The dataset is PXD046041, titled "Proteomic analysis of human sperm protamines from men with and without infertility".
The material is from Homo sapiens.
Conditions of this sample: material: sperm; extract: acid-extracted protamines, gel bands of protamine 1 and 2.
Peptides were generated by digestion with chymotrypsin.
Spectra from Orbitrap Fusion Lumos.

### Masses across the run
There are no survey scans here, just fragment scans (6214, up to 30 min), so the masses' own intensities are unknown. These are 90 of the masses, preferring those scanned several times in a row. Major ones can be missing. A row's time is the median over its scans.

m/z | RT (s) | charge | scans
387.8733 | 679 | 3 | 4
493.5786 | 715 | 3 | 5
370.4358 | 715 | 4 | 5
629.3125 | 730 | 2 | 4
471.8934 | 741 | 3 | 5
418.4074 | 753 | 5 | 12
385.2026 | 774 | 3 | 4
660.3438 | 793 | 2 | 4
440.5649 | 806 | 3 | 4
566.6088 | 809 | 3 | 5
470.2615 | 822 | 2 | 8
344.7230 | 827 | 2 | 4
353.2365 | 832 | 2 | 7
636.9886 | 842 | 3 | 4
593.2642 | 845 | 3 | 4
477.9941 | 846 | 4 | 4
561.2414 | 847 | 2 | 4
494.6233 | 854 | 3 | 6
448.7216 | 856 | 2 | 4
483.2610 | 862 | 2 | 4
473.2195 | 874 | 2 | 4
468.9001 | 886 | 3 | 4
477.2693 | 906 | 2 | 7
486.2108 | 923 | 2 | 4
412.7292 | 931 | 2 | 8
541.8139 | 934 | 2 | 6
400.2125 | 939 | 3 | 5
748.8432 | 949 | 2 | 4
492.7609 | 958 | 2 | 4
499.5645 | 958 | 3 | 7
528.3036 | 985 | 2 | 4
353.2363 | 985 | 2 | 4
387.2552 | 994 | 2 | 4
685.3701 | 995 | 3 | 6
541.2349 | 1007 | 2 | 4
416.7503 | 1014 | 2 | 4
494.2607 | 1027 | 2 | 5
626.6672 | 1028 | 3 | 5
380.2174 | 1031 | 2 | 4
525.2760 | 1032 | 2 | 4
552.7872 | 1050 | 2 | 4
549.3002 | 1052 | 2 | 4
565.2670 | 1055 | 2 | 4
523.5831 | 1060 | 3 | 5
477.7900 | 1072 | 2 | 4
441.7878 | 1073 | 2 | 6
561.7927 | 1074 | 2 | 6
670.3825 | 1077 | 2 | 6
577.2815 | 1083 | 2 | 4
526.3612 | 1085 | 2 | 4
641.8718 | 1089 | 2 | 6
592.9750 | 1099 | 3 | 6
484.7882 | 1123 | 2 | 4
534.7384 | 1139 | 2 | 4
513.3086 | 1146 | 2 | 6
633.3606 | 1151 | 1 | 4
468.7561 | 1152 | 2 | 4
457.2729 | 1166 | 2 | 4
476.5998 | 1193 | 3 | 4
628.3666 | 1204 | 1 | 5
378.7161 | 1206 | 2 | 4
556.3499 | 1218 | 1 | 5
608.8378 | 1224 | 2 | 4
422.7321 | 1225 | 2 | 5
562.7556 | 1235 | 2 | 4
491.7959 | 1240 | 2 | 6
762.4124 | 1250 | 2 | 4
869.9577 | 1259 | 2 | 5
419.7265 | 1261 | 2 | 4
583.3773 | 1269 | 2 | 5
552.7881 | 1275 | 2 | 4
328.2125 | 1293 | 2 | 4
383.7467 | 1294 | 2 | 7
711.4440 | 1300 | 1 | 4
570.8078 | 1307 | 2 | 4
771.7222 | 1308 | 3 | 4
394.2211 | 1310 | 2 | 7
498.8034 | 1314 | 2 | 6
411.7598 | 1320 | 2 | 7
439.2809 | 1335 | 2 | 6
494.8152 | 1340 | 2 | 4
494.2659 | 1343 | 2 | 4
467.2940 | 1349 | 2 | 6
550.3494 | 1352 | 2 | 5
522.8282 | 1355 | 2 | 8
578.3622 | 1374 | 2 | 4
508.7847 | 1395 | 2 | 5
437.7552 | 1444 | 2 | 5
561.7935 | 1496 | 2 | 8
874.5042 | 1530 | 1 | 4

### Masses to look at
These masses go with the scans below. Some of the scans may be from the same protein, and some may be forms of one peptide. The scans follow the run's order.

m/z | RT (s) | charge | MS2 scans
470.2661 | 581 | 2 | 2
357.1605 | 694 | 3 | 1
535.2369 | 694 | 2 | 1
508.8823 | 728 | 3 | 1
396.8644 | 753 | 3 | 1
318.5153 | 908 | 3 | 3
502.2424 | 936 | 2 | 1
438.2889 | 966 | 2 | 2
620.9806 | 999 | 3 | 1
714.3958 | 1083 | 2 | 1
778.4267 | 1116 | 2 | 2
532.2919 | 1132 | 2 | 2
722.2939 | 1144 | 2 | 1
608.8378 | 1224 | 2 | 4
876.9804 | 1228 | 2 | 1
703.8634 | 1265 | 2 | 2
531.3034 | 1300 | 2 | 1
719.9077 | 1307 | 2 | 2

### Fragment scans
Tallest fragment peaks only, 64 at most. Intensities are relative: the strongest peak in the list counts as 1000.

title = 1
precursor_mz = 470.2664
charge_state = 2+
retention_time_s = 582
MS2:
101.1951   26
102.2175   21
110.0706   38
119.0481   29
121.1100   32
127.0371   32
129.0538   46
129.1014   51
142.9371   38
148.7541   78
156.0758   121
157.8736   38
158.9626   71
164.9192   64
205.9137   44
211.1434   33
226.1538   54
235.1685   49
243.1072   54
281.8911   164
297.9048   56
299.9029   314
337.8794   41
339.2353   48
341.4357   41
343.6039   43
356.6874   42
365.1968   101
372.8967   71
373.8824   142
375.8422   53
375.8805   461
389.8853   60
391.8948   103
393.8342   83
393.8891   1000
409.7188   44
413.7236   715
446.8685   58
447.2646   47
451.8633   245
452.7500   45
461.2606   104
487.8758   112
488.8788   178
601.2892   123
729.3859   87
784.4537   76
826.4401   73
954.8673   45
Explained peaks:
y1+: 156.0758
y2+: 243.1072
y5+: 601.2892
y6+: 729.3859
y6++: 365.1968
y7+: 826.4401
y7++: 413.7236
b2+: 211.1434
b3+: 339.2353
b7+: 784.4537
y6-NH3++: 356.6874
precursor-H2O++: 461.2606
imm(H): 110.0706
Candidates:
* LPKKTESH [almost certain, 99%]

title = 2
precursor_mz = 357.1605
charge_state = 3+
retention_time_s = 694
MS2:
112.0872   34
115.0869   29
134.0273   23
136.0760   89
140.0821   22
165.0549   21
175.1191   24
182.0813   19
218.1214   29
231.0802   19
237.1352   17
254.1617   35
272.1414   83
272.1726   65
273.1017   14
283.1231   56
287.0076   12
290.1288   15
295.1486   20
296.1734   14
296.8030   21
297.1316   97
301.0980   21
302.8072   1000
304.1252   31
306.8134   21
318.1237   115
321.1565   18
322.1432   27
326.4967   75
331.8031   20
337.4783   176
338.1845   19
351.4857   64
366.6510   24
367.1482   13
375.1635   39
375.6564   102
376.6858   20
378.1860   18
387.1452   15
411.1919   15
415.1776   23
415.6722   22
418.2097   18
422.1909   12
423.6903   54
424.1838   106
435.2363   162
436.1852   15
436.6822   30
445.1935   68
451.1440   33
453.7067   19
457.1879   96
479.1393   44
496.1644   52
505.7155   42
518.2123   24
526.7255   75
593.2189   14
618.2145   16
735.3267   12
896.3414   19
Explained peaks:
y1+: 182.0813
y2+: 338.1845
y3+: 435.2363
y3++: 218.1214
y4++: 296.1734
y5++: 376.6858
y6++: 457.1879
b2+: 318.1237
b3+: 479.1393
b5++: 366.6510
y2-NH3+: 321.1565
y3-NH3+: 418.2097
y5-NH3+: 735.3267
y6-NH3+: 896.3414
b2-NH3+: 301.0980
b4-NH3+: 618.2145
b6-NH3++: 436.1852
a2+: 290.1288
a3+: 451.1440
precursor-NH3+++: 351.4857
int C[Carboxymethyl]RP: 415.1776
imm(R-NH3): 112.0872
imm(Y): 136.0760
Candidates:
* RC[Carboxymethyl]C[Carboxymethyl]RPRY [almost certain, 99%]

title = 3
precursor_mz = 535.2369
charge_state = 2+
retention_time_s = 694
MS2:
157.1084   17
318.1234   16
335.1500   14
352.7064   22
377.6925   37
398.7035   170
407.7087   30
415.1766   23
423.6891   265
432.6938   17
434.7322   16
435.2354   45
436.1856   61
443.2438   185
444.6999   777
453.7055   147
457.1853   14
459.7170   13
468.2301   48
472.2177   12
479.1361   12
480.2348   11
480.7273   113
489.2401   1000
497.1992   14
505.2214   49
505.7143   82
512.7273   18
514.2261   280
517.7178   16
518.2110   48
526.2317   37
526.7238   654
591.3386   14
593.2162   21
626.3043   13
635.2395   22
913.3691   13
Same neutral mass as scan 2, in a different charge state and at about the same time. Recurring here: scan 2's b2+, b3+, y3+ and y6++.
Explained peaks:
y3+: 435.2354
y4+: 591.3386
y6+: 913.3691
y6++: 457.1853
b2+: 318.1234
b3+: 479.1361
b4+: 635.2395
b6++: 444.6999
b6-NH3++: 436.1856
precursor-H2O++: 526.2317
precursor-NH3++: 526.7238
int C[Carboxymethyl]RP: 415.1766
Candidates:
* RC[Carboxymethyl]C[Carboxymethyl]RPRY [almost certain, 99%]

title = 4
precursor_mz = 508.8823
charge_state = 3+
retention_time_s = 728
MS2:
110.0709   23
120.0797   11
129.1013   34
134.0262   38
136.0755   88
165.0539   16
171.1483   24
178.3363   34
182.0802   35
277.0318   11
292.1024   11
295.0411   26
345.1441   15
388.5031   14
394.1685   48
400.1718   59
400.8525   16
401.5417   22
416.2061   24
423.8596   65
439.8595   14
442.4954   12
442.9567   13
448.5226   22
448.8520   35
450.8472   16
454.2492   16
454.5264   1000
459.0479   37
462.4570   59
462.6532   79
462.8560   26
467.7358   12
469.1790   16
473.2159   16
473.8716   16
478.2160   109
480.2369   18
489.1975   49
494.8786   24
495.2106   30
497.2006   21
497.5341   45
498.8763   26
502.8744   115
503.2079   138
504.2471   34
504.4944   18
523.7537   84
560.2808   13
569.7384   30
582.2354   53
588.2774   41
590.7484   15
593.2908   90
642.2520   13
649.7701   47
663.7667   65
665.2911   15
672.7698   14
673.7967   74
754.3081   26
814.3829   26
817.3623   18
Explained peaks:
y1+: 182.0802
y2+: 345.1441
y4+: 588.2774
y6++: 416.2061
y7++: 480.2369
y8++: 523.7537
b7++: 469.1790
b9++: 590.7484
y6-NH3+: 814.3829
y9-NH3++: 593.2908
y10-NH3++: 673.7967
b9-NH3++: 582.2354
b10-NH3++: 663.7667
a1+: 134.0262
a2+: 295.0411
precursor-H2O+++: 502.8744
precursor-NH3+++: 503.2079
imm(Y): 136.0755
Candidates:
* C[Carboxymethyl]C[Carboxymethyl]RSQSRSRYY [almost certain, 99%]

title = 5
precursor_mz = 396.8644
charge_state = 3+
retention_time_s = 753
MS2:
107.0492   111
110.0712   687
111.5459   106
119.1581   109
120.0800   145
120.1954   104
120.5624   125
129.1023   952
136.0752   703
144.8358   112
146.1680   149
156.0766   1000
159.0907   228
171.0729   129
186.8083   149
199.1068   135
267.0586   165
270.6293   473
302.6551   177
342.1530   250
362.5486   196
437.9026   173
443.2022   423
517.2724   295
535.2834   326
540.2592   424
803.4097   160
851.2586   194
Explained peaks:
y1+: 156.0766
y2+: 342.1530
y3+: 443.2022
y4+: 540.2592
y4++: 270.6293
b4+: 535.2834
b4-H2O+: 517.2724
int PT: 199.1068
imm(H): 110.0712
imm(Y): 136.0752
imm(W): 159.0907
Candidates:
* DKKYNPTWH [almost certain, 99%]

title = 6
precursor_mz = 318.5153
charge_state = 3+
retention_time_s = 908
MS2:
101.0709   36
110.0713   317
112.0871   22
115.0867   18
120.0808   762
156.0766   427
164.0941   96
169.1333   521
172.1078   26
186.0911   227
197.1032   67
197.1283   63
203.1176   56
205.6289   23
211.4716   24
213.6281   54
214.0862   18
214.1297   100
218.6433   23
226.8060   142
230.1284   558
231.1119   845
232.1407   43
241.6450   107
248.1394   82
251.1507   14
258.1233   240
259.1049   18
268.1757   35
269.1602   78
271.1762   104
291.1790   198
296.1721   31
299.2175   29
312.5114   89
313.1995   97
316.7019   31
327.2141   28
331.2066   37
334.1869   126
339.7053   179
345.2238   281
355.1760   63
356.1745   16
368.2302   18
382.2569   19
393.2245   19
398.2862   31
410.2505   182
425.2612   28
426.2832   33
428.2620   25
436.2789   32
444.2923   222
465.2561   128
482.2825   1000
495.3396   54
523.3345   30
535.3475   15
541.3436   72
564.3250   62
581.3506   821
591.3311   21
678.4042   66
Explained peaks:
y1+: 156.0766
y2+: 269.1602
y3+: 425.2612
y4+: 482.2825
y4++: 241.6450
y5+: 581.3506
y5++: 291.1790
y6+: 678.4042
y6++: 339.7053
y6+++: 226.8060
y2-H2O+: 251.1507
y4-NH3+: 465.2561
y5-NH3+: 564.3250
b2-H2O+: 258.1233
b2-NH3+: 259.1049
b3-H2O+: 355.1760
b6-H2O++: 334.1869
a1+: 101.0709
a2+: 248.1394
precursor-H2O+++: 312.5114
int PV-CO: 169.1333
int PV: 197.1283
int GR: 214.1297
int VGR: 313.1995
int GRI: 327.2141
int PVGR: 410.2505
int VGRI: 426.2832
int PVGRI: 523.3345
imm(H): 110.0713
imm(R-NH3): 112.0871
imm(F): 120.0808
Candidates:
* QFPVGRIH [almost certain, 99%]

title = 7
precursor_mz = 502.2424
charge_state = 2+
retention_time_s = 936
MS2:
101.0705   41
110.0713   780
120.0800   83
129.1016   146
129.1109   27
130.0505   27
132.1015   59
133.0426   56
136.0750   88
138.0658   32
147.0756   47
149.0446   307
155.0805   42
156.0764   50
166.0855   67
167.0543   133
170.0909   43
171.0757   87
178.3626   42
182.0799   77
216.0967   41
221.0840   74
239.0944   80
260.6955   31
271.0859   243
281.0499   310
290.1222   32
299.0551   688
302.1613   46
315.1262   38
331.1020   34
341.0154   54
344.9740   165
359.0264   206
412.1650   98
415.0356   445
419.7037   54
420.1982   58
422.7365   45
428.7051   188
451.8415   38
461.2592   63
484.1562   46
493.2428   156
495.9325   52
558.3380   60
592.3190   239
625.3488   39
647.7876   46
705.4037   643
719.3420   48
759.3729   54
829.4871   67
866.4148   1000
Explained peaks:
y1+: 166.0855
y4+: 493.2428
y5+: 592.3190
y6+: 705.4037
y7+: 866.4148
b3+: 412.1650
b7++: 419.7037
a2+: 271.0859
imm(H): 110.0713
imm(F): 120.0800
Candidates:
* HC[Carboxymethyl]IVGRNF [almost certain, 99%]

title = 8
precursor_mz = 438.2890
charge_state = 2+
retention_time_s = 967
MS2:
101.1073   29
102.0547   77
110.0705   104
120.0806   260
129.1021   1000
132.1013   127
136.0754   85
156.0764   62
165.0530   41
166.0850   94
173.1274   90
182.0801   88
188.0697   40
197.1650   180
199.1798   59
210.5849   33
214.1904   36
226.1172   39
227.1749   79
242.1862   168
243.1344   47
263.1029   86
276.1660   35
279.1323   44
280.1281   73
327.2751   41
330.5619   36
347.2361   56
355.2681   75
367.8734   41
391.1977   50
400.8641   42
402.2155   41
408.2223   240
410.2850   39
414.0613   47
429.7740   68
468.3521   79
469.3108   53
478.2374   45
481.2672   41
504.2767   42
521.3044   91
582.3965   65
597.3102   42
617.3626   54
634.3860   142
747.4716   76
Explained peaks:
y1+: 166.0850
y2+: 280.1281
y3+: 408.2223
y4+: 521.3044
y5+: 634.3860
y6+: 747.4716
b2+: 242.1862
b3+: 355.2681
b4+: 468.3521
y2-NH3+: 263.1029
y3-NH3+: 391.1977
y4-NH3+: 504.2767
y5-NH3+: 617.3626
b6-NH3++: 347.2361
a1+: 101.1073
a2+: 214.1904
a3+: 327.2751
precursor-NH3++: 429.7740
int IIKN: 469.3108
imm(F): 120.0806
Candidates:
* KIIIKNF [almost certain, 99%]

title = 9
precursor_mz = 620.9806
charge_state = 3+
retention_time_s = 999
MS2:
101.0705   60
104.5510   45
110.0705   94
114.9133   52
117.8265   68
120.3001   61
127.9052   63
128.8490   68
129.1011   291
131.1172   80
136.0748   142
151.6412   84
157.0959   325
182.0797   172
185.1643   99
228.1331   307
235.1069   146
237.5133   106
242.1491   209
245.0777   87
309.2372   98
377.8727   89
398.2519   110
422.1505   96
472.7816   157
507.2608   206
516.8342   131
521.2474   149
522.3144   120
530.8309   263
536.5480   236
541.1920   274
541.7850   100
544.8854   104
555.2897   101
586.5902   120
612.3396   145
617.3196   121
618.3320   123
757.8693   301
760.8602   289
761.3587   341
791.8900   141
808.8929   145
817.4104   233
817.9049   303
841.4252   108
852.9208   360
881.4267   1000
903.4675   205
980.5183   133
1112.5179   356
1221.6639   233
Explained peaks:
y1+: 182.0797
y4+: 541.1920
y12++: 760.8602
y14++: 852.9208
y15++: 881.4267
b2+: 157.0959
b3+: 228.1331
y13-NH3++: 808.8929
a2+: 129.1011
int GAL: 242.1491
int QLR: 398.2519
imm(Q): 101.0705
imm(H): 110.0705
imm(Y): 136.0748
y12++ isotope: 761.3587
Candidates:
* VGALSQLRTEHKPC[Carboxymethyl]TY [highly likely, 90%]

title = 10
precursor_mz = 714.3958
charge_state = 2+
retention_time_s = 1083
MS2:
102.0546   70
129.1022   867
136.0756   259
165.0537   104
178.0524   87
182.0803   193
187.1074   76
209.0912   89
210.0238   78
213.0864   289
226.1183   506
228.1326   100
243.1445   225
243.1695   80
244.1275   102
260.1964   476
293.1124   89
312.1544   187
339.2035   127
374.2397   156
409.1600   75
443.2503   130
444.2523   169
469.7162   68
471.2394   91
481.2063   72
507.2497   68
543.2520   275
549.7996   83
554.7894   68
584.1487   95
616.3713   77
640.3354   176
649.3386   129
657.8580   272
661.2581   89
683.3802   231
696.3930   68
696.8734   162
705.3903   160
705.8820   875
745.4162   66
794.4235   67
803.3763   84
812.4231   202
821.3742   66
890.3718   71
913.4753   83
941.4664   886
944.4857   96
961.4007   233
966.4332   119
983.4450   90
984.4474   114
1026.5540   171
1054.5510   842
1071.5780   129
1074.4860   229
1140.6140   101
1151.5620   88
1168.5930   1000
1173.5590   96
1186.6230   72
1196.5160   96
Explained peaks:
y2+: 260.1964
y3+: 374.2397
y5+: 616.3713
y6+: 745.4162
y11++: 657.8580
b6+: 683.3802
b7+: 812.4231
b8+: 941.4664
b8++: 471.2394
b9+: 1054.5510
b10+: 1168.5930
y2-NH3+: 243.1695
y11-NH3++: 649.3386
b7-H2O+: 794.4235
b10-NH3+: 1151.5620
b11-NH3++: 640.3354
a8+: 913.4753
a9+: 1026.5540
precursor-H2O++: 705.3903
precursor-NH3++: 705.8820
int LN: 228.1326
int NK: 243.1445
imm(E): 102.0546
Candidates:
* LAIRNDEELNKL [almost certain, 99%]

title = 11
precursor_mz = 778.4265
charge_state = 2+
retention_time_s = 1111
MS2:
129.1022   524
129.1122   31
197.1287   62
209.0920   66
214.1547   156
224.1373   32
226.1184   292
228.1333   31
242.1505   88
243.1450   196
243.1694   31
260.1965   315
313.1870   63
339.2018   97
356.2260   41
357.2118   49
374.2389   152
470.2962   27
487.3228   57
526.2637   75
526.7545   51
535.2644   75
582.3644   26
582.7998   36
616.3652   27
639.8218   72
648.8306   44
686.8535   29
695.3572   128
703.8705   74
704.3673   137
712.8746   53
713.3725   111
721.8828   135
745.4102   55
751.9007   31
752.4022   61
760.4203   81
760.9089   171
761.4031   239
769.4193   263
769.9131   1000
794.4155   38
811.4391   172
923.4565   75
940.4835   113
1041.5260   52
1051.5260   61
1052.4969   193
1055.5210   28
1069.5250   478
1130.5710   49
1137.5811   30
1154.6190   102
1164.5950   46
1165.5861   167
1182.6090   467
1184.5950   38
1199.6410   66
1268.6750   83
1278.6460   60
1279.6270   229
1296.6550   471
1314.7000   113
Relative to scan 10, this peptide measures about 128.06 Da heavier. The peaks in common include that scan's y2+, y3+, y5+ and y6+. Shifted by that mass, divided by the ion's charge: scan 10's b6+ to 811.4391 (b7+ here), b7+ to 940.4835 (b8+ here), b8+ to 1069.5250 (b9+ here), b8++ to 535.2644 (b9++ here), b9+ to 1182.6090 (b10+ here).
Explained peaks:
y2+: 260.1965
y3+: 374.2389
y4+: 487.3228
y5+: 616.3652
y6+: 745.4102
y9+: 1130.5710
y11+: 1314.7000
b2+: 242.1505
b3+: 313.1870
b5+: 582.3644
b7+: 811.4391
b8+: 940.4835
b9+: 1069.5250
b9++: 535.2644
b10+: 1182.6090
b11+: 1296.6550
b11++: 648.8306
b12++: 712.8746
y2-NH3+: 243.1694
y3-H2O+: 356.2260
y3-NH3+: 357.2118
y4-NH3+: 470.2962
b2-H2O+: 224.1373
b7-NH3+: 794.4155
b8-NH3+: 923.4565
b9-H2O+: 1051.5260
b9-NH3+: 1052.4969
b9-H2O++: 526.2637
b9-NH3++: 526.7545
b10-H2O+: 1164.5950
b10-NH3+: 1165.5861
b10-H2O++: 582.7998
b11-H2O+: 1278.6460
b11-NH3+: 1279.6270
b11-H2O++: 639.8218
b12-H2O++: 703.8705
b12-NH3++: 704.3673
a2+: 214.1547
a9+: 1041.5260
a10+: 1154.6190
precursor-H2O++: 769.4193
precursor-NH3++: 769.9131
int LN: 228.1333
int NK: 243.1450
imm(R): 129.1122
Candidates:
* QLAIRNDEELNKL [almost certain, 99%]

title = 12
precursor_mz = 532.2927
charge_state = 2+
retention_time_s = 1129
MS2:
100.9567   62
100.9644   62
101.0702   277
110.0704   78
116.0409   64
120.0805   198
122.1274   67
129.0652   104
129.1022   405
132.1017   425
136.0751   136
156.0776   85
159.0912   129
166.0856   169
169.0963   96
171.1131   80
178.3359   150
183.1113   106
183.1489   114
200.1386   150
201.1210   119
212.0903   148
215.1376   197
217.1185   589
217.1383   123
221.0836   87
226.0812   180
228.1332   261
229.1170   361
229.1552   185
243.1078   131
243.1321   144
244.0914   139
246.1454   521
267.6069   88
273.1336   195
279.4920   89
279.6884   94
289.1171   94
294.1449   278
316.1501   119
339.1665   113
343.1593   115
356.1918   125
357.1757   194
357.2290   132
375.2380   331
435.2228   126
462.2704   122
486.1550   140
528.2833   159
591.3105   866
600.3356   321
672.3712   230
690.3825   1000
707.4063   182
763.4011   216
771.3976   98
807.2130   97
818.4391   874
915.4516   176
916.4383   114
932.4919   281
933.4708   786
Explained peaks:
y1+: 132.1017
y2+: 246.1454
b3+: 375.2380
b4+: 462.2704
b5+: 591.3105
b6+: 690.3825
b7+: 818.4391
b8+: 932.4919
y2-H2O+: 228.1332
y2-NH3+: 229.1170
y3-H2O+: 356.1918
y3-NH3+: 357.1757
b3-H2O+: 357.2290
b6-H2O+: 672.3712
b8-NH3+: 915.4516
int QN: 243.1078
int VSE: 316.1501
imm(Q): 101.0702
imm(F): 120.0805
Candidates:
* KFVSEVQNL [almost certain, 99%]

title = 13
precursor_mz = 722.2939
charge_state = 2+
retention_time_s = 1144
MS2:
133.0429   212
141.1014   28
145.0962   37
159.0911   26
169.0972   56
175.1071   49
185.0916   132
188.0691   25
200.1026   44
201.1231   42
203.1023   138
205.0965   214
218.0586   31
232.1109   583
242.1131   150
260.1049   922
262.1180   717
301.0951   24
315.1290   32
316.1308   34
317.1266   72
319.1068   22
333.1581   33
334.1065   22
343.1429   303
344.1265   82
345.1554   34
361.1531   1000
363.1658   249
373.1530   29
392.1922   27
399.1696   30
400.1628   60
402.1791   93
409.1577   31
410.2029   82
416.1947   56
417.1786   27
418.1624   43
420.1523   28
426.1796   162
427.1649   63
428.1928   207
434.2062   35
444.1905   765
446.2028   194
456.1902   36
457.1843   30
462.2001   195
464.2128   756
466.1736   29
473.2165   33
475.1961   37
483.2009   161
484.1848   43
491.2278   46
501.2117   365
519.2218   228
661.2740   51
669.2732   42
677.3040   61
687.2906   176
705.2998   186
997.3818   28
Explained peaks:
y8+: 997.3818
b3+: 334.1065
a2+: 145.0962
Candidates:
* TAC[Carboxymethyl]LC[Carboxymethyl]DDNPKTF [about even, 40%]
* DFPAGM[Oxidation]LC[Carboxymethyl]ATTGW [less likely, 5%]

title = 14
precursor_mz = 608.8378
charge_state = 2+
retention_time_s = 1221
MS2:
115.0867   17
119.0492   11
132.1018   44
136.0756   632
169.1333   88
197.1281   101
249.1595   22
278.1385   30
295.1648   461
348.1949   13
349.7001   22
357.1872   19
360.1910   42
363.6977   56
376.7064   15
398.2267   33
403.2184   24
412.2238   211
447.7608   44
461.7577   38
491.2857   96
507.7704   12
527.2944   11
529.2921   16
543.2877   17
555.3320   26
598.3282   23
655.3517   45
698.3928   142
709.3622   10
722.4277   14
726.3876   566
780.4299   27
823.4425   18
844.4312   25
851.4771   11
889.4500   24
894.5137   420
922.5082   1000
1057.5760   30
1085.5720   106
Explained peaks:
y1+: 132.1018
y2+: 295.1648
y4+: 491.2857
b3+: 357.1872
b5+: 527.2944
b6+: 598.3282
b7+: 655.3517
b8+: 726.3876
b8++: 363.6977
b9+: 823.4425
b9++: 412.2238
b10+: 922.5082
b10++: 461.7577
b11+: 1085.5720
b11++: 543.2877
b8-NH3+: 709.3622
b9-H2O++: 403.2184
a8+: 698.3928
a10+: 894.5137
a11+: 1057.5760
int PV-CO: 169.1333
int PV: 197.1281
int PVY: 360.1910
imm(Y): 136.0756
Candidates:
* AERIGAGAPVYL [almost certain, 99%]

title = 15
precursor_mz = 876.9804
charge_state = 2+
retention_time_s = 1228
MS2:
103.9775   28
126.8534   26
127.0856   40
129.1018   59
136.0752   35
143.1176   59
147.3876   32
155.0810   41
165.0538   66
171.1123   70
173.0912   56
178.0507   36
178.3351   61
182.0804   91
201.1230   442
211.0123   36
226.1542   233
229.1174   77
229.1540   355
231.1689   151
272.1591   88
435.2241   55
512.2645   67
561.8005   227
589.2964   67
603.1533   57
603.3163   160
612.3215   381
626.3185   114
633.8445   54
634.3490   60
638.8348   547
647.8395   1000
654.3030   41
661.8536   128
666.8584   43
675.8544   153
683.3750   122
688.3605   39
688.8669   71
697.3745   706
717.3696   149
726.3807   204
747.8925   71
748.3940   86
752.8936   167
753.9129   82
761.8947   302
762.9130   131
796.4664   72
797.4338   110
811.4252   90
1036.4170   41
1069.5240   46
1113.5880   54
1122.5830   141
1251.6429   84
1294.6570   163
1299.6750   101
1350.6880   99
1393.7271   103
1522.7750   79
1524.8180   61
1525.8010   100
Explained peaks:
y2+: 231.1689
y10+: 1113.5880
y12+: 1299.6750
y14+: 1524.8180
y14++: 762.9130
b2+: 229.1174
b7+: 796.4664
b10+: 1122.5830
b10++: 561.8005
b11+: 1251.6429
b11++: 626.3185
b12+: 1350.6880
b12++: 675.8544
b13++: 726.3807
b14+: 1522.7750
b14++: 761.8947
b15++: 811.4252
y14-H2O++: 753.9129
b12-H2O++: 666.8584
b13-H2O++: 717.3696
b14-H2O++: 752.8936
a2+: 201.1230
int VTA: 272.1591
Candidates:
* DIPKSVRPNDEVTAVL [almost certain, 99%]

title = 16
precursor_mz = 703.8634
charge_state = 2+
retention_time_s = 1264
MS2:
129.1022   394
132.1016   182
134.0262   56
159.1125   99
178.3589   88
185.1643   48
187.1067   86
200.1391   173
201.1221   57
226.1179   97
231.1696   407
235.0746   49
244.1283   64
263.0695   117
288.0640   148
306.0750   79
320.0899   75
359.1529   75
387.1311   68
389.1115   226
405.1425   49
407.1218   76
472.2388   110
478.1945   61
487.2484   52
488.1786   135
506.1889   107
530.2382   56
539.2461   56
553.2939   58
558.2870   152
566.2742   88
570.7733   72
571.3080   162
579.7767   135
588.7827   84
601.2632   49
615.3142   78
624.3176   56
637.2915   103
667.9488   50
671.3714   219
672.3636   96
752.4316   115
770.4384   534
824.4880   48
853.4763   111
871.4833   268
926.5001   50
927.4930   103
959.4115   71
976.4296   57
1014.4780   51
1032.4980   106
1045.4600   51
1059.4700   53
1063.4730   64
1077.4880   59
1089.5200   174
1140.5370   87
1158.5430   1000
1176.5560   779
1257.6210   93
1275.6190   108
Explained peaks:
y1+: 132.1016
y2+: 231.1696
y6+: 637.2915
b2+: 200.1391
b6+: 558.2870
b7+: 671.3714
b8+: 770.4384
b9+: 871.4833
b10+: 1032.4980
b11+: 1089.5200
b12+: 1176.5560
b12++: 588.7827
b13+: 1275.6190
b8-H2O+: 752.4316
b9-H2O+: 853.4763
b10-H2O+: 1014.4780
b12-H2O+: 1158.5430
b12-H2O++: 579.7767
b13-H2O+: 1257.6210
int SV-CO: 159.1125
int SV: 187.1067
int VT: 201.1221
int GSV-H2O: 226.1179
int TC[Carboxymethyl]-CO: 235.0746
int GSV: 244.1283
int TC[Carboxymethyl]: 263.0695
int C[Carboxymethyl]GS-H2O: 288.0640
int C[Carboxymethyl]GS: 306.0750
int TC[Carboxymethyl]G: 320.0899
int TGAE: 359.1529
int C[Carboxymethyl]GSV: 405.1425
int TC[Carboxymethyl]GS: 407.1218
Candidates:
* AKTGAELVTC[Carboxymethyl]GSVL [almost certain, 98%]

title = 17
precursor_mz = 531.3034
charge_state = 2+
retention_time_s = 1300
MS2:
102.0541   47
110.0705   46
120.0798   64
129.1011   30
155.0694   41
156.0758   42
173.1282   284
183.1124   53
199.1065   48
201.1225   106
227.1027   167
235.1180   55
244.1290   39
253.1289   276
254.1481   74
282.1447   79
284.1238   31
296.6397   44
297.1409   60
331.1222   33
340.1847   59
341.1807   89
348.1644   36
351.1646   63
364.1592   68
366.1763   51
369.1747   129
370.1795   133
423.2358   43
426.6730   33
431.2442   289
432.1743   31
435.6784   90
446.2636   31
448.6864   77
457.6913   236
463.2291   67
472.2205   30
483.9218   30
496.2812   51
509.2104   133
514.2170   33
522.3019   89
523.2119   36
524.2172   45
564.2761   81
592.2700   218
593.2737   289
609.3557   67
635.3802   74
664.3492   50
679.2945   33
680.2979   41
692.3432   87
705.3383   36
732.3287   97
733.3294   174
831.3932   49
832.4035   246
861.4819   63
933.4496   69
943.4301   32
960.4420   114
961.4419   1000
Explained peaks:
y1+: 156.0758
y2+: 253.1289
y4+: 423.2358
y5+: 522.3019
y6+: 635.3802
y8+: 861.4819
y8++: 431.2442
b2+: 201.1225
y2-H2O+: 235.1180
b2-H2O+: 183.1124
a2+: 173.1282
int LPE: 340.1847
int PEIVGI: 609.3557
imm(E): 102.0541
imm(H): 110.0705
Candidates:
* SLPEIVGIPH [almost certain, 99%]

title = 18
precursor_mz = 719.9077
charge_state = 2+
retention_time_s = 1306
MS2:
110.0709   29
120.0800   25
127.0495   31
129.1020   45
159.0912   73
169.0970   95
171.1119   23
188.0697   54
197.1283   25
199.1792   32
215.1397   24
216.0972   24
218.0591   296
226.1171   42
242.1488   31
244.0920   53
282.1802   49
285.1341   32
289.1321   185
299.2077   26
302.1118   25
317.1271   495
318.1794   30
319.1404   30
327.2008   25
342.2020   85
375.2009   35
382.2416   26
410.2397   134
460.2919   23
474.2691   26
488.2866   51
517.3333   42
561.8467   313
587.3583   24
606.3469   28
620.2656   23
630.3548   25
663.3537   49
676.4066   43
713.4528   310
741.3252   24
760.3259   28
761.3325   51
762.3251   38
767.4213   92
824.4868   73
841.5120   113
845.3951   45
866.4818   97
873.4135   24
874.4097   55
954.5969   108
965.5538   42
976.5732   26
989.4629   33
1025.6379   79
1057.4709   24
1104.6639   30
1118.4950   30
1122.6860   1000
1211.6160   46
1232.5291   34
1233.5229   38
Explained peaks:
y5+: 630.3548
y6+: 767.4213
y7+: 866.4818
y8+: 965.5538
y10+: 1211.6160
b3+: 342.2020
y6-H2O++: 375.2009
y8-H2O++: 474.2691
a2+: 199.1792
imm(H): 110.0709
Candidates:
* LLDMVVHNDRLL at M+1 [more likely than not, 80%]

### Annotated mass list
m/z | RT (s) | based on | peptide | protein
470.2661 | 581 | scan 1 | LPKKTESH | H2AC1 (or a close relative)
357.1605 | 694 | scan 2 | RC[Carboxymethyl]C[Carboxymethyl]RPRY | PRM1
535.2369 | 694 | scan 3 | RC[Carboxymethyl]C[Carboxymethyl]RPRY | PRM1
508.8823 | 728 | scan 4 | C[Carboxymethyl]C[Carboxymethyl]RSQSRSRYY | PRM1
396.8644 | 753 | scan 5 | DKKYNPTWH | DYNLL2 (or a close relative)
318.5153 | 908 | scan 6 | QFPVGRIH | H2AC1 (or a close relative)
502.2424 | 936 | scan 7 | HC[Carboxymethyl]IVGRNF | DYNLL2 (or a close relative)
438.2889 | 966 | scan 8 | KIIIKNF | PIP
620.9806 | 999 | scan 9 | VGALSQLRTEHKPC[Carboxymethyl]TY | MENT
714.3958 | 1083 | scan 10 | LAIRNDEELNKL | H2AC1 (or a close relative)
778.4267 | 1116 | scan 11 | QLAIRNDEELNKL | H2AC1 (or a close relative)
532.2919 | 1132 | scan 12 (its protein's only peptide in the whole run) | KFVSEVQNL | FAM209B (rests on one peptide)
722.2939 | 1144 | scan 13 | TAC[Carboxymethyl]LC[Carboxymethyl]DDNPKTF (only a guess) | PIP, if the peptide is right
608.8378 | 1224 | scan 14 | AERIGAGAPVYL | H2AC1
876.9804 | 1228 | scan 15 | DIPKSVRPNDEVTAVL | PIP
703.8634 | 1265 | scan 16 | AKTGAELVTC[Carboxymethyl]GSVL | SDF2L1
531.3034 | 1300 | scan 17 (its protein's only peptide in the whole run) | SLPEIVGIPH | LRRC37B (rests on one peptide)
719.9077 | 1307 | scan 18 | LLDMVVHNDRLL at M+1 (uncertain) | H2AB2 (or a close relative), if the peptide is right

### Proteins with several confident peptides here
- Scans 1, 6, 10, 11 and 14: 5 peptides of Histone H2A type 1-A (H2AC1, Q96QV6). These scans cover residues 25-32, 41-52, 85-97 and 117-124 of its 131 residues. 4 of the peptides could also come from a close relative.
- Scans 2, 3 and 4: 2 peptides of Sperm protamine P1 (PRM1, P04553). These scans cover residues 6-16 and 38-44 of its 51 residues.
- Scans 5 and 7: 2 peptides of Dynein light chain 2, cytoplasmic (DYNLL2, Q96FJ2). These scans cover residues 47-62 of its 89 residues. Each could also come from a close relative.
- Scans 8 and 15: 2 peptides of Prolactin-inducible protein (PIP, P12273). These scans cover residues 34-56 of its 146 residues. Scan 13 may belong here too.